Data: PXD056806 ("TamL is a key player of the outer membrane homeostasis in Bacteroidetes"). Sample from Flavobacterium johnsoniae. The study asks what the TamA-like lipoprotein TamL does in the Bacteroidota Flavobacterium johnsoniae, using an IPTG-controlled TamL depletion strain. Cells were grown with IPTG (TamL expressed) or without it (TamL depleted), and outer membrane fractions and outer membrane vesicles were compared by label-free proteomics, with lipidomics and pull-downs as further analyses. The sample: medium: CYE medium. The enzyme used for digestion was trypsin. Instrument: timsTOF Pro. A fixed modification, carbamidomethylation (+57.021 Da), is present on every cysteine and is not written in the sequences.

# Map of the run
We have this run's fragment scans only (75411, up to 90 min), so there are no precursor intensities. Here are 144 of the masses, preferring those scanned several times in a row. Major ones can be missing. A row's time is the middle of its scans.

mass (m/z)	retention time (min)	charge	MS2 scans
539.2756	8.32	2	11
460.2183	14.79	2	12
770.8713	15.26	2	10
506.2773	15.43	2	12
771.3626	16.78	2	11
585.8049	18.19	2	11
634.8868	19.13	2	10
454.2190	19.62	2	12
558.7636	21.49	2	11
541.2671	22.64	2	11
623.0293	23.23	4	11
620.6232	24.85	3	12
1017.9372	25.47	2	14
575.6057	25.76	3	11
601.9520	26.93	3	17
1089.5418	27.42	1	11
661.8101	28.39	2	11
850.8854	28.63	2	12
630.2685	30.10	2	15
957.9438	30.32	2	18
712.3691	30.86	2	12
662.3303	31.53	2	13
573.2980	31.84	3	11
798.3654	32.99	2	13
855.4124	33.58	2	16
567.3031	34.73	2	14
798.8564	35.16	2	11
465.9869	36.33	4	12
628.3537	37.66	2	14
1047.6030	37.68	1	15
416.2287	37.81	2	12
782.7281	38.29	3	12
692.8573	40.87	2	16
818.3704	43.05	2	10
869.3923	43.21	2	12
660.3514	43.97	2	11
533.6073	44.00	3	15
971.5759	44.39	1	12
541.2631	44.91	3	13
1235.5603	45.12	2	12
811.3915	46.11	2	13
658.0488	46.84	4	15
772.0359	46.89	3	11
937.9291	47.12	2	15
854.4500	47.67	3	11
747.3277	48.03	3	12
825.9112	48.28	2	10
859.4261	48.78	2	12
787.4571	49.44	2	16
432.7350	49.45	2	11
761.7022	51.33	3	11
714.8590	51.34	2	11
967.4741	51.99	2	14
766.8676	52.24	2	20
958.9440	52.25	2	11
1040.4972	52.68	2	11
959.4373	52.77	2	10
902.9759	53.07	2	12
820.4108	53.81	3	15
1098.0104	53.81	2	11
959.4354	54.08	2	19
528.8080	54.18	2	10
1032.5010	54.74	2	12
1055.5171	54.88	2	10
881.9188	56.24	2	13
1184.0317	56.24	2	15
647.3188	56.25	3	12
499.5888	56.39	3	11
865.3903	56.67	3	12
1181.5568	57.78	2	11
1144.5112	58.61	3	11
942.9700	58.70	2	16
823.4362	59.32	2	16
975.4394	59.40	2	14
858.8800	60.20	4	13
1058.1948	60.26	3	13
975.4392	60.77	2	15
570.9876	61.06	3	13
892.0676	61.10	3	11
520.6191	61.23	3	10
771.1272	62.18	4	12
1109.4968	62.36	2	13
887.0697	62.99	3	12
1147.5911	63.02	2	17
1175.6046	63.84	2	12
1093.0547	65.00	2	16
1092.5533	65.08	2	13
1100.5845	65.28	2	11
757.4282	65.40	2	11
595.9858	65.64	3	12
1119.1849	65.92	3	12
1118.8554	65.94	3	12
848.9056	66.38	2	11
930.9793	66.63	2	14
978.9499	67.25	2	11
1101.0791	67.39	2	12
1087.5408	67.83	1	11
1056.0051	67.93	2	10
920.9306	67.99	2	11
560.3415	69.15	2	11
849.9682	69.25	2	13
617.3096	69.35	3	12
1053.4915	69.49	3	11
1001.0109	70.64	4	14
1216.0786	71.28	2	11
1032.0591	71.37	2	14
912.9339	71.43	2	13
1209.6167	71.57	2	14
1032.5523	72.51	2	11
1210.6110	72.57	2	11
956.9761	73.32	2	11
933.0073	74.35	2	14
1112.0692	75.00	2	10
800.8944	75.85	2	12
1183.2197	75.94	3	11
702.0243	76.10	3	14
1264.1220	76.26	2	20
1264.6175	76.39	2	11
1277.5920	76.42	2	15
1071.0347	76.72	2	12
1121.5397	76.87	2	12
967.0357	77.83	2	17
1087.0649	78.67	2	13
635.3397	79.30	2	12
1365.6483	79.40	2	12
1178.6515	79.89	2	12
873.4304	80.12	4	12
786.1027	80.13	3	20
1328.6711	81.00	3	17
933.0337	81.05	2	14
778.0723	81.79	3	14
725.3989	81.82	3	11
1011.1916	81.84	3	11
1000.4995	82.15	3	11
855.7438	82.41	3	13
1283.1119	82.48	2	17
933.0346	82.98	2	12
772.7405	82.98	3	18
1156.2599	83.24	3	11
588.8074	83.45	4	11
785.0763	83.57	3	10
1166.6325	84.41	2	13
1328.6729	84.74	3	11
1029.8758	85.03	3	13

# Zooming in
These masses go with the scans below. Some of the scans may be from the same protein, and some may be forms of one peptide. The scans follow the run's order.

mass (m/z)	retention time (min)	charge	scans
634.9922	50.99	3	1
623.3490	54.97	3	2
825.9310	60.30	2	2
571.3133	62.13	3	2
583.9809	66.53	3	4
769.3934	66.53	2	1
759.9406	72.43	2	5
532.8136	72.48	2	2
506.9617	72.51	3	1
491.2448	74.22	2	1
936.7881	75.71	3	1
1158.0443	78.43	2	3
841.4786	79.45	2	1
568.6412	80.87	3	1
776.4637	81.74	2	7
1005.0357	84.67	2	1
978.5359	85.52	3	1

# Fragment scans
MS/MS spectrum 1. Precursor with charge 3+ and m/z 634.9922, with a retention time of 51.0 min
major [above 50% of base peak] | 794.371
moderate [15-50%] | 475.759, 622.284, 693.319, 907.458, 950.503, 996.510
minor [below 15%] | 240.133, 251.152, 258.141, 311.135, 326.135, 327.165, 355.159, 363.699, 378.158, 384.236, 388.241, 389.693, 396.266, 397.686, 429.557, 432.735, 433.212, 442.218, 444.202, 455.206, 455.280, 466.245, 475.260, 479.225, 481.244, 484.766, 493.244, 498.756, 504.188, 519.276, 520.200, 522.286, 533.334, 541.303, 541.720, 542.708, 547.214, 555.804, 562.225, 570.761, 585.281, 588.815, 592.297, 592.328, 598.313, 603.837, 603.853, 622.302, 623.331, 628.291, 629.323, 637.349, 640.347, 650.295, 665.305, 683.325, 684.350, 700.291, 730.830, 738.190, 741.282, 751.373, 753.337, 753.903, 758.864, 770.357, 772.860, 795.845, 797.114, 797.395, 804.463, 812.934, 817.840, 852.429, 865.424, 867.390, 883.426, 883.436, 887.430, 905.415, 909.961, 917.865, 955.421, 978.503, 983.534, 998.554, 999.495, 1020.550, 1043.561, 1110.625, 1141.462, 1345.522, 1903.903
Putative peptide: SLSVHSANSLITAESMQK, highly likely
Protein: UspA domain protein (Fjoh_3232, A5FEX1)
Ion assignments: 794.371 y7; 693.319 y6; 907.458 y8; 996.510 b10; 622.284 y5; 978.503 b10-18; 865.424 b9-18; 883.426 b9; 433.212 b9-18^2; 397.686 y7^2; 389.693 b8-18^2; 493.244 y4; 258.141 y2-17; 442.218 b9^2; 1020.550 y9; 629.323 parent-17^3; 758.864 y14^2; 498.756 b10^2

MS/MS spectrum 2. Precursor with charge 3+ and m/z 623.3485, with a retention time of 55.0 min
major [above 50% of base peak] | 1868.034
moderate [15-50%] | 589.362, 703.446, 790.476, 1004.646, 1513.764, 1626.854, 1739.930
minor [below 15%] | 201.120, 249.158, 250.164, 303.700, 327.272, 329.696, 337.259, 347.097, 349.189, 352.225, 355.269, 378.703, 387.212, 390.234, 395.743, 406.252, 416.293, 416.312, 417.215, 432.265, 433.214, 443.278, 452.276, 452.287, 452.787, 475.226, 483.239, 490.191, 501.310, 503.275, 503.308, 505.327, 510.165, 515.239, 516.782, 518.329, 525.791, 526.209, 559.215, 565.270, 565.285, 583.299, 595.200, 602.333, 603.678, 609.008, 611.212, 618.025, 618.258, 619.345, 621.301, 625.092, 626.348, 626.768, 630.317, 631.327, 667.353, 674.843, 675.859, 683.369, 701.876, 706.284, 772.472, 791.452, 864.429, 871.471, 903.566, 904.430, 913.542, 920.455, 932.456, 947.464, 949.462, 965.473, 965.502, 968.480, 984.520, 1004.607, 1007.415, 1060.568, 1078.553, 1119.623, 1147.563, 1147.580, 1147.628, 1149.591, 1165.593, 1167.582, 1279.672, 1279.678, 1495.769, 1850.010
Putative peptide: KILYACDTLSLSSIKR, almost certain
Protein: UspA domain protein (Fjoh_3232, A5FEX1)
Ion assignments: 1868.034 parent; 589.362 b5; 790.476 y7; 1626.854 y14; 703.446 y6; 1513.764 y13; 1739.930 y15; 864.429 b7; 903.566 y8; 965.473 b8; 674.843 b12-17^2; 337.259 b3-18; 510.165 int(YACD); 1147.580 b10-18; 1279.672 y11; 675.859 y12^2; 518.329 b4; 452.787 y8^2 M+1; 1495.769 y13-18; 452.287 y8^2; 947.464 b8-18; 355.269 b3; 1078.553 b9; 1004.607 y9; 395.743 y7^2; 443.278 y8-18^2; 327.272 a3; 1165.593 b10; 1119.623 y10; 501.310 b4-17; 483.239 b8^2; 772.472 y7-18; 352.225 y6^2; 583.299 b10^2; 416.293 y3; 1060.568 b9-18; 667.353 y12-17^2; 631.327 b11-17^2; 683.369 b12^2

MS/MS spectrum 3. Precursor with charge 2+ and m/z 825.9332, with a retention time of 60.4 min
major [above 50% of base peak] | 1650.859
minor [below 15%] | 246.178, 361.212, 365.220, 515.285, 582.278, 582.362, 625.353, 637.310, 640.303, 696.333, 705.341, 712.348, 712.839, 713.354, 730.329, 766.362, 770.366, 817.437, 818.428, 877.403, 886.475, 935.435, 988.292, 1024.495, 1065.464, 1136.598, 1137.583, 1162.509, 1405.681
Putative peptide: LLNSSIEKEFEDVK, highly likely
Protein: UspA domain protein (Fjoh_3232, A5FEX1)
Ion assignments: 1650.859 parent; 1405.681 b12; 246.178 y2; 766.362 y6; 1136.598 y9; 637.310 y5; 515.285 b5; 712.839 y12^2; 361.212 y3

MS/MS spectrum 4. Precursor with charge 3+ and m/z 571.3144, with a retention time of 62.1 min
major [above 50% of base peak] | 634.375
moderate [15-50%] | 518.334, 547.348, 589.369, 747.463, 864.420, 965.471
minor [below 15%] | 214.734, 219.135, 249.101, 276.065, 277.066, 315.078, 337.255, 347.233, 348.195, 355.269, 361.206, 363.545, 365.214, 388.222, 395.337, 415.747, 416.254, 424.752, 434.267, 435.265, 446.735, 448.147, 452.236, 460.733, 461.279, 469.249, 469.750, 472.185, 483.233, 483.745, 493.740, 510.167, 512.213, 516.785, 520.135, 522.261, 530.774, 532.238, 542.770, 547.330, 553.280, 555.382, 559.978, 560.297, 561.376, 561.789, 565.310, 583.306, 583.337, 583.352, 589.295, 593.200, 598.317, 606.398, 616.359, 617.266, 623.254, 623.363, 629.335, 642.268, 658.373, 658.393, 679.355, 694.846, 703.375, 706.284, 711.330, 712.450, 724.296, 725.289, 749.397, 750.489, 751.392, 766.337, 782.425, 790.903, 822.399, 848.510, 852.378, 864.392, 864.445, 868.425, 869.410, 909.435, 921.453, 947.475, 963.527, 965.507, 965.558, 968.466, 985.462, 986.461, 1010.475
Against scan 2, the neutral mass is about 156.10 Da lighter. The peaks in common include scan 2's b3, b4, b5, b7, b8, b8^2 and b10^2. Moved by the same mass: scan 2's y6 to 547.348 (y5 here), y7 to 634.375 (y6 here), y8 to 747.463 (y7 here), y9 to 848.510 (y8 here), y10 to 963.527 (y9 here).
Putative peptide: KILYACDTLSLSSIK, almost certain
Protein: UspA domain protein (Fjoh_3232, A5FEX1)
Ion assignments: 634.375 y6; 747.463 y7; 864.420 b7; 965.471 b8; 589.369 b5; 547.348 y5; 518.334 b4; 947.475 b8-18; 848.510 y8; 355.269 b3; 963.527 y9; 565.310 parent-18^3; 434.267 y4; 749.397 b6; 616.359 y6-18; 448.147 int(ACDT); 561.376 a5; 553.280 y10-18^2; 510.167 int(YACD); 424.752 y8^2; 415.747 y8-18^2; 416.254 y4-18; 347.233 y3; 483.233 b8^2; 583.306 b10^2; 337.255 b3-18; 530.774 b9-18^2; 276.065 int(CD); 589.295 y11-17^2

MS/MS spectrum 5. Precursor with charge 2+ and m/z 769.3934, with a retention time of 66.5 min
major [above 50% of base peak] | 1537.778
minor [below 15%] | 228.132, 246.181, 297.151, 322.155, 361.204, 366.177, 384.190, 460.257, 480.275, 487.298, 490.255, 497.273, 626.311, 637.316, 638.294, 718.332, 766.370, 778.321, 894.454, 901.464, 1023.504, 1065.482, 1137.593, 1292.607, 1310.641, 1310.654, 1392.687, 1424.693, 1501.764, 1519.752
Against scan 3, the neutral mass is about 113.08 Da lighter. The peaks in common include that scan's y2, y3, y5 and y6. Shifted by that mass: that scan's b12 to 1292.607 (b11 here), y9 to 1023.504 (y8 here).
Putative peptide: LNSSIEKEFEDVK, almost certain
Protein: UspA domain protein (Fjoh_3232, A5FEX1)
Ion assignments: 1537.778 parent; 1424.693 y12; 1023.504 y8; 1292.607 b11; 894.454 y7; 637.316 y5; 384.190 b4-18; 497.273 b5-18; 490.255 y4; 361.204 y3; 246.181 y2; 1310.641 y11; 228.132 b2; 638.294 b11-17^2; 901.464 b8; 626.311 b6-18; 766.370 y6; 297.151 b3-18

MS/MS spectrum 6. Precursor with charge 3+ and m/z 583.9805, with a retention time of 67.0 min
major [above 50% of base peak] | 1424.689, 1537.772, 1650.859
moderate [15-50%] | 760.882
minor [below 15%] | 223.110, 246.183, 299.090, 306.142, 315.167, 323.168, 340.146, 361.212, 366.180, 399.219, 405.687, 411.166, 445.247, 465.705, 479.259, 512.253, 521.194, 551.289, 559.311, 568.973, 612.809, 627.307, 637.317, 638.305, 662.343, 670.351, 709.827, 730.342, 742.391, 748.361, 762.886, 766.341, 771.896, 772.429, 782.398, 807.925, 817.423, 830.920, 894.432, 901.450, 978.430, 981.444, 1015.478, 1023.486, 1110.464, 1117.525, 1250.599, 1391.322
Compared with scan 3, the neutral mass is about 99.07 Da heavier. Recurring here: that scan's y2, y3 and y5.
Putative peptide: VLLNSSIEKEFEDVK, almost certain
Protein: UspA domain protein (Fjoh_3232, A5FEX1)
Ion assignments: 1537.772 y13; 1650.859 y14; 1424.689 y12; 760.882 y13-17^2; 246.183 y2; 512.253 y8^2; 817.423 y14-17^2; 1023.486 y8; 361.212 y3; 315.167 int(LNS); 637.317 y5

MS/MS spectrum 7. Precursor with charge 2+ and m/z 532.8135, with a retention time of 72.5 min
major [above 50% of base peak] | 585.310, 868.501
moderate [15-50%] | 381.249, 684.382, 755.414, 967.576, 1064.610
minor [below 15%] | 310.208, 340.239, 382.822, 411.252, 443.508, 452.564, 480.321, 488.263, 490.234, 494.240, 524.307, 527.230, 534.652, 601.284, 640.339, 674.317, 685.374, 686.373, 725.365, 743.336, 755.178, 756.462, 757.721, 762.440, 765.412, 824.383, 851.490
Putative peptide: PVLAVPQNAR, almost certain
Protein: UspA domain protein (Fjoh_3232, A5FEX1)
Ion assignments: 585.310 y5; 868.501 y8; 755.414 y7; 381.249 b4; 684.382 y6; 967.576 y9; 310.208 b3; 480.321 b5; 488.263 y4; 851.490 y8-17; 524.307 parent-17^2

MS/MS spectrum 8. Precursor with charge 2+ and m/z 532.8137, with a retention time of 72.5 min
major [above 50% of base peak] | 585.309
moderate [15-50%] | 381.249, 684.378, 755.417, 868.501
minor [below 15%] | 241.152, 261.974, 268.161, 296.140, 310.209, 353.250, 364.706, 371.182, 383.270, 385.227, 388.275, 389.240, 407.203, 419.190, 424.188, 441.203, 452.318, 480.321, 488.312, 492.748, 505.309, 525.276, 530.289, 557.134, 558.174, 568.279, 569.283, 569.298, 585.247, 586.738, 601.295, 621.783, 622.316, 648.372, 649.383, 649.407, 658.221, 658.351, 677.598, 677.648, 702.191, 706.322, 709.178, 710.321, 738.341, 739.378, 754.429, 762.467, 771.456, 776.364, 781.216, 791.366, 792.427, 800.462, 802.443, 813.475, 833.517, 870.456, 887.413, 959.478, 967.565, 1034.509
The same precursor as scan 7 and at about the same time. Shared peaks include that scan's b3, b4, b5, y5, y6, y7, y8 and y9.
Putative peptide: PVLAVPQNAR, almost certain
Protein: UspA domain protein (Fjoh_3232, A5FEX1)
Ion assignments: 585.309 y5; 868.501 y8; 755.417 y7; 381.249 b4; 684.378 y6; 967.565 y9; 310.209 b3; 480.321 b5; 568.279 y5-17; 802.443 b8-17

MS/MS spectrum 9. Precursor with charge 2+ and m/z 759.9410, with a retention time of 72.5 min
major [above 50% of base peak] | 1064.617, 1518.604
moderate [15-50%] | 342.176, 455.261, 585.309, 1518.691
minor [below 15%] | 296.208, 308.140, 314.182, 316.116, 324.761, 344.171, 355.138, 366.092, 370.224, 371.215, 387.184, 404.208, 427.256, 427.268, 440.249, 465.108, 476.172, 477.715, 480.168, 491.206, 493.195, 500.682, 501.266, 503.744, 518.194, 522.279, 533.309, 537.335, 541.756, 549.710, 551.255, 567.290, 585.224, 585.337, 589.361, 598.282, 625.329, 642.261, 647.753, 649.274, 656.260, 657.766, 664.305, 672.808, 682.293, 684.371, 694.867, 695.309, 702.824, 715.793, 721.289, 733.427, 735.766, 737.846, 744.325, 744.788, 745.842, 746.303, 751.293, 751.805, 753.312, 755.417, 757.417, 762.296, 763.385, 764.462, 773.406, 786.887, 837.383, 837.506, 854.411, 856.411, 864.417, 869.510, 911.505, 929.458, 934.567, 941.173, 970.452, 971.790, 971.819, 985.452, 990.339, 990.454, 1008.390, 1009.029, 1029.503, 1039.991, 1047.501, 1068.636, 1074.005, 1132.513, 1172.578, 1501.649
Compared with scan 8, this peptide measures about 454.25 Da heavier. The peaks in common include scan 8's y5, y6 and y7. Shifted by that mass: scan 8's b3 to 764.462 (b7 here), b5 to 934.567 (b9 here).
Putative peptide: NLNIPVLAVPQNAR, highly likely
Protein: UspA domain protein (Fjoh_3232, A5FEX1)
Ion assignments: 1064.617 y10; 455.261 b4; 585.309 y5; 342.176 b3; 755.417 y7; 934.567 b9; 764.462 b7; 589.361 y11^2; 314.182 a3; 684.371 y6

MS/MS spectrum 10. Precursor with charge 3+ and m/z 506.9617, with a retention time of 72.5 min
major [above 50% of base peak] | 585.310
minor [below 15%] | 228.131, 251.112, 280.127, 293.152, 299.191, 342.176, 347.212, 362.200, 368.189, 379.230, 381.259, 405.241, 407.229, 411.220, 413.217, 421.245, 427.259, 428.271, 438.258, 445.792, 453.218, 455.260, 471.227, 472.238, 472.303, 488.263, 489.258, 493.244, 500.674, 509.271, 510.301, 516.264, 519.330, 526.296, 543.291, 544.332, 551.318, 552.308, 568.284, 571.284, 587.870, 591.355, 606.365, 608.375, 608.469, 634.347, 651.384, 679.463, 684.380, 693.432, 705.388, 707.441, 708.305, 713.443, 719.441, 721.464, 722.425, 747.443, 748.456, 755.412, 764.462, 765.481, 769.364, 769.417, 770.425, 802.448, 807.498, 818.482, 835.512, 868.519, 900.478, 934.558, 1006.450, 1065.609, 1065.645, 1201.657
Same neutral mass as scan 9, in a different charge state and at about the same time. Shared peaks include that scan's b3, b4, b7, b9, y5, y6 and y7.
Putative peptide: NLNIPVLAVPQNAR, almost certain
Protein: UspA domain protein (Fjoh_3232, A5FEX1)
Ion assignments: 585.310 y5; 684.380 y6; 651.384 b6; 488.263 y4; 755.412 y7; 568.284 y5-17; 835.512 b8; 455.260 b4; 342.176 b3; 471.227 y4-17; 818.482 b8-17; 634.347 b6-17; 228.131 b2; 934.558 b9; 552.308 b5; 747.443 b7-17; 764.462 b7

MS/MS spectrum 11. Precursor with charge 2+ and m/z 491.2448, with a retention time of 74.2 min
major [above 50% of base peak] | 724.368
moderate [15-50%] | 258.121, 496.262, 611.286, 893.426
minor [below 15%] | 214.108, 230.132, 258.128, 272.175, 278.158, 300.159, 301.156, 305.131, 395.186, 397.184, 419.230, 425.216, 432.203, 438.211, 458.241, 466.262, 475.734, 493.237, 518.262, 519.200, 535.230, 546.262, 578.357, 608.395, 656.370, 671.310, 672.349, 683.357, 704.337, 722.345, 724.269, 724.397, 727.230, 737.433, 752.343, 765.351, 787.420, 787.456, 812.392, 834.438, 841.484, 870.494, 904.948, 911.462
Putative peptide: AWLDAFMK, almost certain
Protein: Exodeoxyribonuclease III Xth (Fjoh_0832, A5FLQ0)
Ion assignments: 724.368 y6; 611.286 y5; 893.426 y7-17; 496.262 y4; 258.121 b2; 230.132 a2; 425.216 y3; 278.158 y2; 704.337 b6

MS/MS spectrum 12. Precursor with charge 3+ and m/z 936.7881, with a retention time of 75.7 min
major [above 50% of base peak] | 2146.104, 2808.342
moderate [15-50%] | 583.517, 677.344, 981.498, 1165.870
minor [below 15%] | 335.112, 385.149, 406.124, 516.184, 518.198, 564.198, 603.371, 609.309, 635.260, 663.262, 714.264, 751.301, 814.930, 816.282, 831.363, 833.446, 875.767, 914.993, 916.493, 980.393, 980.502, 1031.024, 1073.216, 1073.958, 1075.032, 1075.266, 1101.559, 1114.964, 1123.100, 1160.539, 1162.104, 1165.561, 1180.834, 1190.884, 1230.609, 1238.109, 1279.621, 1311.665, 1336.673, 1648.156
Putative peptide: ADFDDVSVMSLYLPSGTNIDRLDHK, highly likely
Protein: Exodeoxyribonuclease III Xth (Fjoh_0832, A5FLQ0)
Ion assignments: 2146.104 y19; 980.502 y17^2; 564.198 b5; 914.993 y16^2; 663.262 b6; 1238.109 y22^2; 814.930 y14^2; 1123.100 y20^2; 831.363 b8-18; 1311.665 y23^2; 980.393 b9

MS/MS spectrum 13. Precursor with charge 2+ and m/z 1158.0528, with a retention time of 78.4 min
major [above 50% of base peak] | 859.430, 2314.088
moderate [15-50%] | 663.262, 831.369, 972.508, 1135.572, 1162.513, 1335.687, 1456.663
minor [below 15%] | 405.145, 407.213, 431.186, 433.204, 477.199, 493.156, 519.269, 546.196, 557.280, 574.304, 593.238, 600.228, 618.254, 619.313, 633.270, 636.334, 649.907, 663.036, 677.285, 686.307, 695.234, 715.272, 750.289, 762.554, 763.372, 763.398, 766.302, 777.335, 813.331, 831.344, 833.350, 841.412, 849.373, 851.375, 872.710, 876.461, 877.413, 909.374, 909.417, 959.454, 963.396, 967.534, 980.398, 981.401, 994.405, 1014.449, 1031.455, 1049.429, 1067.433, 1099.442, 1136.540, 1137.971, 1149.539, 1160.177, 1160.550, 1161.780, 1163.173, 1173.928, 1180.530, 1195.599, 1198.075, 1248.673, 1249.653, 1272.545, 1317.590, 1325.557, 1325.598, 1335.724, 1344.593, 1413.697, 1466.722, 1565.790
Compared with scan 12, the neutral mass is about 493.25 Da lighter. Recurring here: scan 12's b6 and b9. Shifted by that mass, divided by the ion's charge: that scan's y20^2 to 876.461 (y16^2 here).
Putative peptide: ADFDDVSVMSLYLPSGTNIDR, highly likely
Protein: Exodeoxyribonuclease III Xth (Fjoh_0832, A5FLQ0)
Ion assignments: 859.430 y8; 1456.663 b13; 1335.687 y12; 1135.572 y10; 1162.513 b11-18; 663.262 b6; 972.508 y9; 1067.433 b10; 750.289 b7; 831.344 b8-18; 849.373 b8; 841.412 y8-18; 493.156 int(DFDD); 876.461 y16^2; 1325.557 b12-18; 1149.539 parent-17^2; 1180.530 b11; 1565.790 y14; 1248.673 y11; 477.199 int(FDDV); 980.398 b9; 1049.429 b10-18; 1466.722 y13

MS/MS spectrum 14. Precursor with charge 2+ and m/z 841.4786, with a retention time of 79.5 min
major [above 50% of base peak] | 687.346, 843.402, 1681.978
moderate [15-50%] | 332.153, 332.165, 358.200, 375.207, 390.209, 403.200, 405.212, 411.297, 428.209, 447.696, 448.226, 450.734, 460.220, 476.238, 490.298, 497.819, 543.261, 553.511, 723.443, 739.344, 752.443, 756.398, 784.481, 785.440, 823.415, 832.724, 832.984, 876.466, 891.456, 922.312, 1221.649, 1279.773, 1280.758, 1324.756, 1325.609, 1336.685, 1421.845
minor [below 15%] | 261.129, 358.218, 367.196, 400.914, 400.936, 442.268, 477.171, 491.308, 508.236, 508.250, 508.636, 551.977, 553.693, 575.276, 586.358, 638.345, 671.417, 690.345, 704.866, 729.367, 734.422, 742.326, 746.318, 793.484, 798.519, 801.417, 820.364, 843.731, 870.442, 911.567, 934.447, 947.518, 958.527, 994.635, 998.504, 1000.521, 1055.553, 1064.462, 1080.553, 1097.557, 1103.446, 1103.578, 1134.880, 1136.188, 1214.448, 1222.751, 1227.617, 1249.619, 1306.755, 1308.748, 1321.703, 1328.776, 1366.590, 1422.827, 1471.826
Putative peptide: IM[Oxidation]AAGLDIPLLSIPKN, almost certain
Protein: UspA domain protein (Fjoh_3232, A5FEX1)
Ion assignments: 1421.845 y14; 403.200 b4; 1324.756 b13; 375.207 a4; 832.984 parent-17^2; 1279.773 y12; 332.165 b3; 460.220 b5; 497.819 y9^2; 784.481 y7; 1306.755 b13-18; 994.635 y9; 801.417 b8; 261.129 b2; 1222.751 y11; 671.417 y6

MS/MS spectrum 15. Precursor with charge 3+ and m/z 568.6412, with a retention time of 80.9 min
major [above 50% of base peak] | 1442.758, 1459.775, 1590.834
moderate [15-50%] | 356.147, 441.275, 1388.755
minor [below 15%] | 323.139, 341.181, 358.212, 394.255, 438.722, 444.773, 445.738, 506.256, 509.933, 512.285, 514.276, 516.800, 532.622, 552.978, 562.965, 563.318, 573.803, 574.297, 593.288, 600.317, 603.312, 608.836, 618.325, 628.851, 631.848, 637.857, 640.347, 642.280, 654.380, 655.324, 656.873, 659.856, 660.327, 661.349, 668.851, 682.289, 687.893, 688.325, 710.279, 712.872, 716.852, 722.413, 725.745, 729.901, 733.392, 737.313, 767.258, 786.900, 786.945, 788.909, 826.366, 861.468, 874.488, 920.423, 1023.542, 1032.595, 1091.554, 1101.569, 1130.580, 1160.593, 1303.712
Putative peptide: IMAAGLDIPLLSIPKN + a calcium ion in place of two protons (+37.947 Da) (site open), highly likely
Protein: UspA domain protein (Fjoh_3232, A5FEX1)
Ion assignments: 1590.834 y15; 1459.775 y14; 1442.758 y14-17; 1388.755 y13; 441.275 y8^2; 562.965 parent-17^3; 786.900 y15-18^2; 710.279 b7; 341.181 y3-17; 358.212 y3; 1130.580 y10-17; 682.289 a7; 920.423 b9; 574.297 y10^2; 654.380 y6-17

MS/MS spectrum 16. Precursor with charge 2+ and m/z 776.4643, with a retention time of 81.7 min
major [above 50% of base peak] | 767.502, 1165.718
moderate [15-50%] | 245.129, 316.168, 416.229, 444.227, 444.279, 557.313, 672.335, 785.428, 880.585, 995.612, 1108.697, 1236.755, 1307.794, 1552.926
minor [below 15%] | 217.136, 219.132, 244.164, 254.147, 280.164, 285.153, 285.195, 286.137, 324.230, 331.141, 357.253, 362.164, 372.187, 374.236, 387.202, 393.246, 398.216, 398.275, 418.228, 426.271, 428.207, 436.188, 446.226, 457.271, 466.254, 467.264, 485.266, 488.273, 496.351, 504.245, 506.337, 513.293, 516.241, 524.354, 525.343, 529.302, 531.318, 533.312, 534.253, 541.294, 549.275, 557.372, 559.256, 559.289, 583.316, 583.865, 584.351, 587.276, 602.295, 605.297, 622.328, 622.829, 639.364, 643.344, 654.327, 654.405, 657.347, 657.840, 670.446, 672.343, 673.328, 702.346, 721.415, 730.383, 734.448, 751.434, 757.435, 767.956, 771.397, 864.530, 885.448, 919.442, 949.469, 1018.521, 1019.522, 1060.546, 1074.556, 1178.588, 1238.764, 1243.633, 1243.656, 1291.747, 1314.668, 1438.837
Compared with scan 15, the neutral mass is about 151.99 Da lighter. Moved by the same mass: scan 15's y13 to 1236.755 (y12 here), y14 to 1307.794 (y13 here), y15 to 1438.837 (y14 here).
Putative peptide: IMAAGLDIPLLSIPK, almost certain
Protein: UspA domain protein (Fjoh_3232, A5FEX1)
Ion assignments: 767.502 y7; 1165.718 y11; 995.612 y9; 316.168 b3; 1236.755 y12; 1307.794 y13; 880.585 y8; 1108.697 y10; 444.227 b5; 557.313 b6; 672.335 b7; 416.229 a5; 785.428 b8; 245.129 b2; 444.279 y4; 654.405 y13^2; 1438.837 y14; 244.164 y2; 217.136 a2; 767.956 parent-17^2; 324.230 int(IPL); 670.446 y6; 426.271 y4-18; 387.202 b4; 557.372 y5; 654.327 b7-18; 331.141 int(MAAG); 357.253 y3

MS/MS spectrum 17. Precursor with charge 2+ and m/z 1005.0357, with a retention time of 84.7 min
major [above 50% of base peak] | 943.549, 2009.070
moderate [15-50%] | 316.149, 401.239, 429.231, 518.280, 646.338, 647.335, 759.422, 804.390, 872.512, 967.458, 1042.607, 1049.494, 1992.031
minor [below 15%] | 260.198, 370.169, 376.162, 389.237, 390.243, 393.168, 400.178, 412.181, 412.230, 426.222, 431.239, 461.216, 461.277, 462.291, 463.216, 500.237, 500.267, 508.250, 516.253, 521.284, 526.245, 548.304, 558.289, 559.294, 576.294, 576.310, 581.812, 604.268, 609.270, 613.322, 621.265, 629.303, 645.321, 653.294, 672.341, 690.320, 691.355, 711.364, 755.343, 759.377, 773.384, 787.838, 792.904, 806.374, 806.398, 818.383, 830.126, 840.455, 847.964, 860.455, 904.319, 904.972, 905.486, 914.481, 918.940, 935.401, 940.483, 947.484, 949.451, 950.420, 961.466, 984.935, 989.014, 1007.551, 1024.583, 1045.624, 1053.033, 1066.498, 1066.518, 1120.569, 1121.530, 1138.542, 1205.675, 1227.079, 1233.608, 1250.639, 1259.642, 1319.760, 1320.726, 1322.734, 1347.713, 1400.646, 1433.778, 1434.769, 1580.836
Putative peptide: SIDIFNNYVALLQEELK, almost certain
Protein: Peptidyl-prolyl cis-trans isomerase (Fjoh_3911, A5FCZ3)
Ion assignments: 943.549 y8; 759.422 y6; 872.512 y7; 1042.607 y9; 316.149 b3; 518.280 y4; 646.338 y5; 401.239 a4; 804.390 b7; 429.231 b4; 1049.494 b9-17; 967.458 b8; 1580.836 y13; 1250.639 b11; 1024.583 y9-18; 1205.675 y10; 576.310 b5; 1066.518 b9; 949.451 b8-18; 548.304 a5; 672.341 b6-18; 500.237 int(LQEE); 1233.608 b11-17; 950.420 b8-17; 389.237 y3; 260.198 y2; 904.972 y15^2; 376.162 int(FNN); 558.289 b5-18; 629.303 y5-17; 500.267 y4-18; 1433.778 y12

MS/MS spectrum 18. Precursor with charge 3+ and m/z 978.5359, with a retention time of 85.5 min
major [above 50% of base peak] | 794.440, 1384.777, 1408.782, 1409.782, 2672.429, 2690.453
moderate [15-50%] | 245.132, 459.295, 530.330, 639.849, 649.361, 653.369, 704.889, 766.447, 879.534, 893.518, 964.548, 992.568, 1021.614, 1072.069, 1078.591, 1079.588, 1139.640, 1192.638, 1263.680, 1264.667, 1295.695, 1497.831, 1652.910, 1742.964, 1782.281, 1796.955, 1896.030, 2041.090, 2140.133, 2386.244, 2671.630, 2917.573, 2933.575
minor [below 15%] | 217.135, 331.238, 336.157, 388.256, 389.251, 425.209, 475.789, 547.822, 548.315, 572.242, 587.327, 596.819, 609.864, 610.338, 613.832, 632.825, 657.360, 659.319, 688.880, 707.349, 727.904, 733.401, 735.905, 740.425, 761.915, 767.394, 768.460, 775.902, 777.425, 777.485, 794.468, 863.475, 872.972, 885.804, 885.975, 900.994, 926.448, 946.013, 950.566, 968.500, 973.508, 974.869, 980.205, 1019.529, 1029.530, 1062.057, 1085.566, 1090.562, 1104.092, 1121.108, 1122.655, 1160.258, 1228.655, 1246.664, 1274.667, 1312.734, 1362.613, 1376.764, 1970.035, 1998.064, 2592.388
Putative peptide: MIPPLTIIAATNFSSIANNAVTYAAGLAK, almost certain
Protein: UspA domain protein (Fjoh_3232, A5FEX1)
Ion assignments: 2672.429 y27-17; 794.440 y8; 1652.910 b16-18; 530.330 y6; 2041.090 b20; 893.518 y9; 2386.244 b23-18; 1263.680 y13; 2933.575 parent; 964.548 y10; 766.447 b7; 1021.614 b10; 879.534 b8; 653.369 b6; 459.295 y5; 1079.588 y11 M+1; 2140.133 b21; 1192.638 y12; 1078.591 y11; 245.132 b2; 1246.664 y13-17; 2592.388 y26; 688.880 y14^2; 1970.035 b19; 775.902 y16^2; 950.566 b9; 388.256 y4; 331.238 y3; 1122.655 b11; 1376.764 y14; 217.135 a2; 336.157 int(TYA); 596.819 y12^2; 767.394 y16-17^2; 777.425 y8-17; 1019.529 y21-17^2

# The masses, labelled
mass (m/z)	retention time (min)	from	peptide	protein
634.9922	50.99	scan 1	SLSVHSANSLITAESMQK	UspA domain protein (A5FEX1)
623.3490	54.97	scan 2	KILYACDTLSLSSIKR	UspA domain protein (A5FEX1)
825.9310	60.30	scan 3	LLNSSIEKEFEDVK	UspA domain protein (A5FEX1)
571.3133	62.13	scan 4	KILYACDTLSLSSIK	UspA domain protein (A5FEX1)
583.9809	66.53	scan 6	VLLNSSIEKEFEDVK	UspA domain protein (A5FEX1)
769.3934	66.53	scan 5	LNSSIEKEFEDVK	UspA domain protein (A5FEX1)
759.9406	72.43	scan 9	NLNIPVLAVPQNAR	UspA domain protein (A5FEX1)
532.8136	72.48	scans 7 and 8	PVLAVPQNAR	UspA domain protein (A5FEX1)
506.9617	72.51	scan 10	NLNIPVLAVPQNAR	UspA domain protein (A5FEX1)
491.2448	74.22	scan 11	AWLDAFMK	Exodeoxyribonuclease III Xth (A5FLQ0)
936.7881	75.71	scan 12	ADFDDVSVMSLYLPSGTNIDRLDHK	Exodeoxyribonuclease III Xth (A5FLQ0)
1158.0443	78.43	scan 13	ADFDDVSVMSLYLPSGTNIDR	Exodeoxyribonuclease III Xth (A5FLQ0)
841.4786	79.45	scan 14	IM[Oxidation]AAGLDIPLLSIPKN	UspA domain protein (A5FEX1)
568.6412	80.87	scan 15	IMAAGLDIPLLSIPKN, carrying a calcium ion in place of two protons (+37.947 Da) at an undetermined site	UspA domain protein (A5FEX1)
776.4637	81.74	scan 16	IMAAGLDIPLLSIPK	UspA domain protein (A5FEX1)
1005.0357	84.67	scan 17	SIDIFNNYVALLQEELK	Peptidyl-prolyl cis-trans isomerase (A5FCZ3)
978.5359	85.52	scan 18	MIPPLTIIAATNFSSIANNAVTYAAGLAK	UspA domain protein (A5FEX1)

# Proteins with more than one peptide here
- Scans 1, 2, 3, 4, 5, 6, 7, 8, 9, 10, 14, 15, 16 and 18: 11 peptides of UspA domain protein (Fjoh_3232, A5FEX1). These scans cover residues 1-29, 42-59, 132-145, 151-166, 200-214 and 262-277 of its 277 residues.
- Scans 11, 12 and 13: 3 peptides of Exodeoxyribonuclease III Xth (Fjoh_0832, A5FLQ0). These scans cover residues 98-122 and 176-183 of its 253 residues.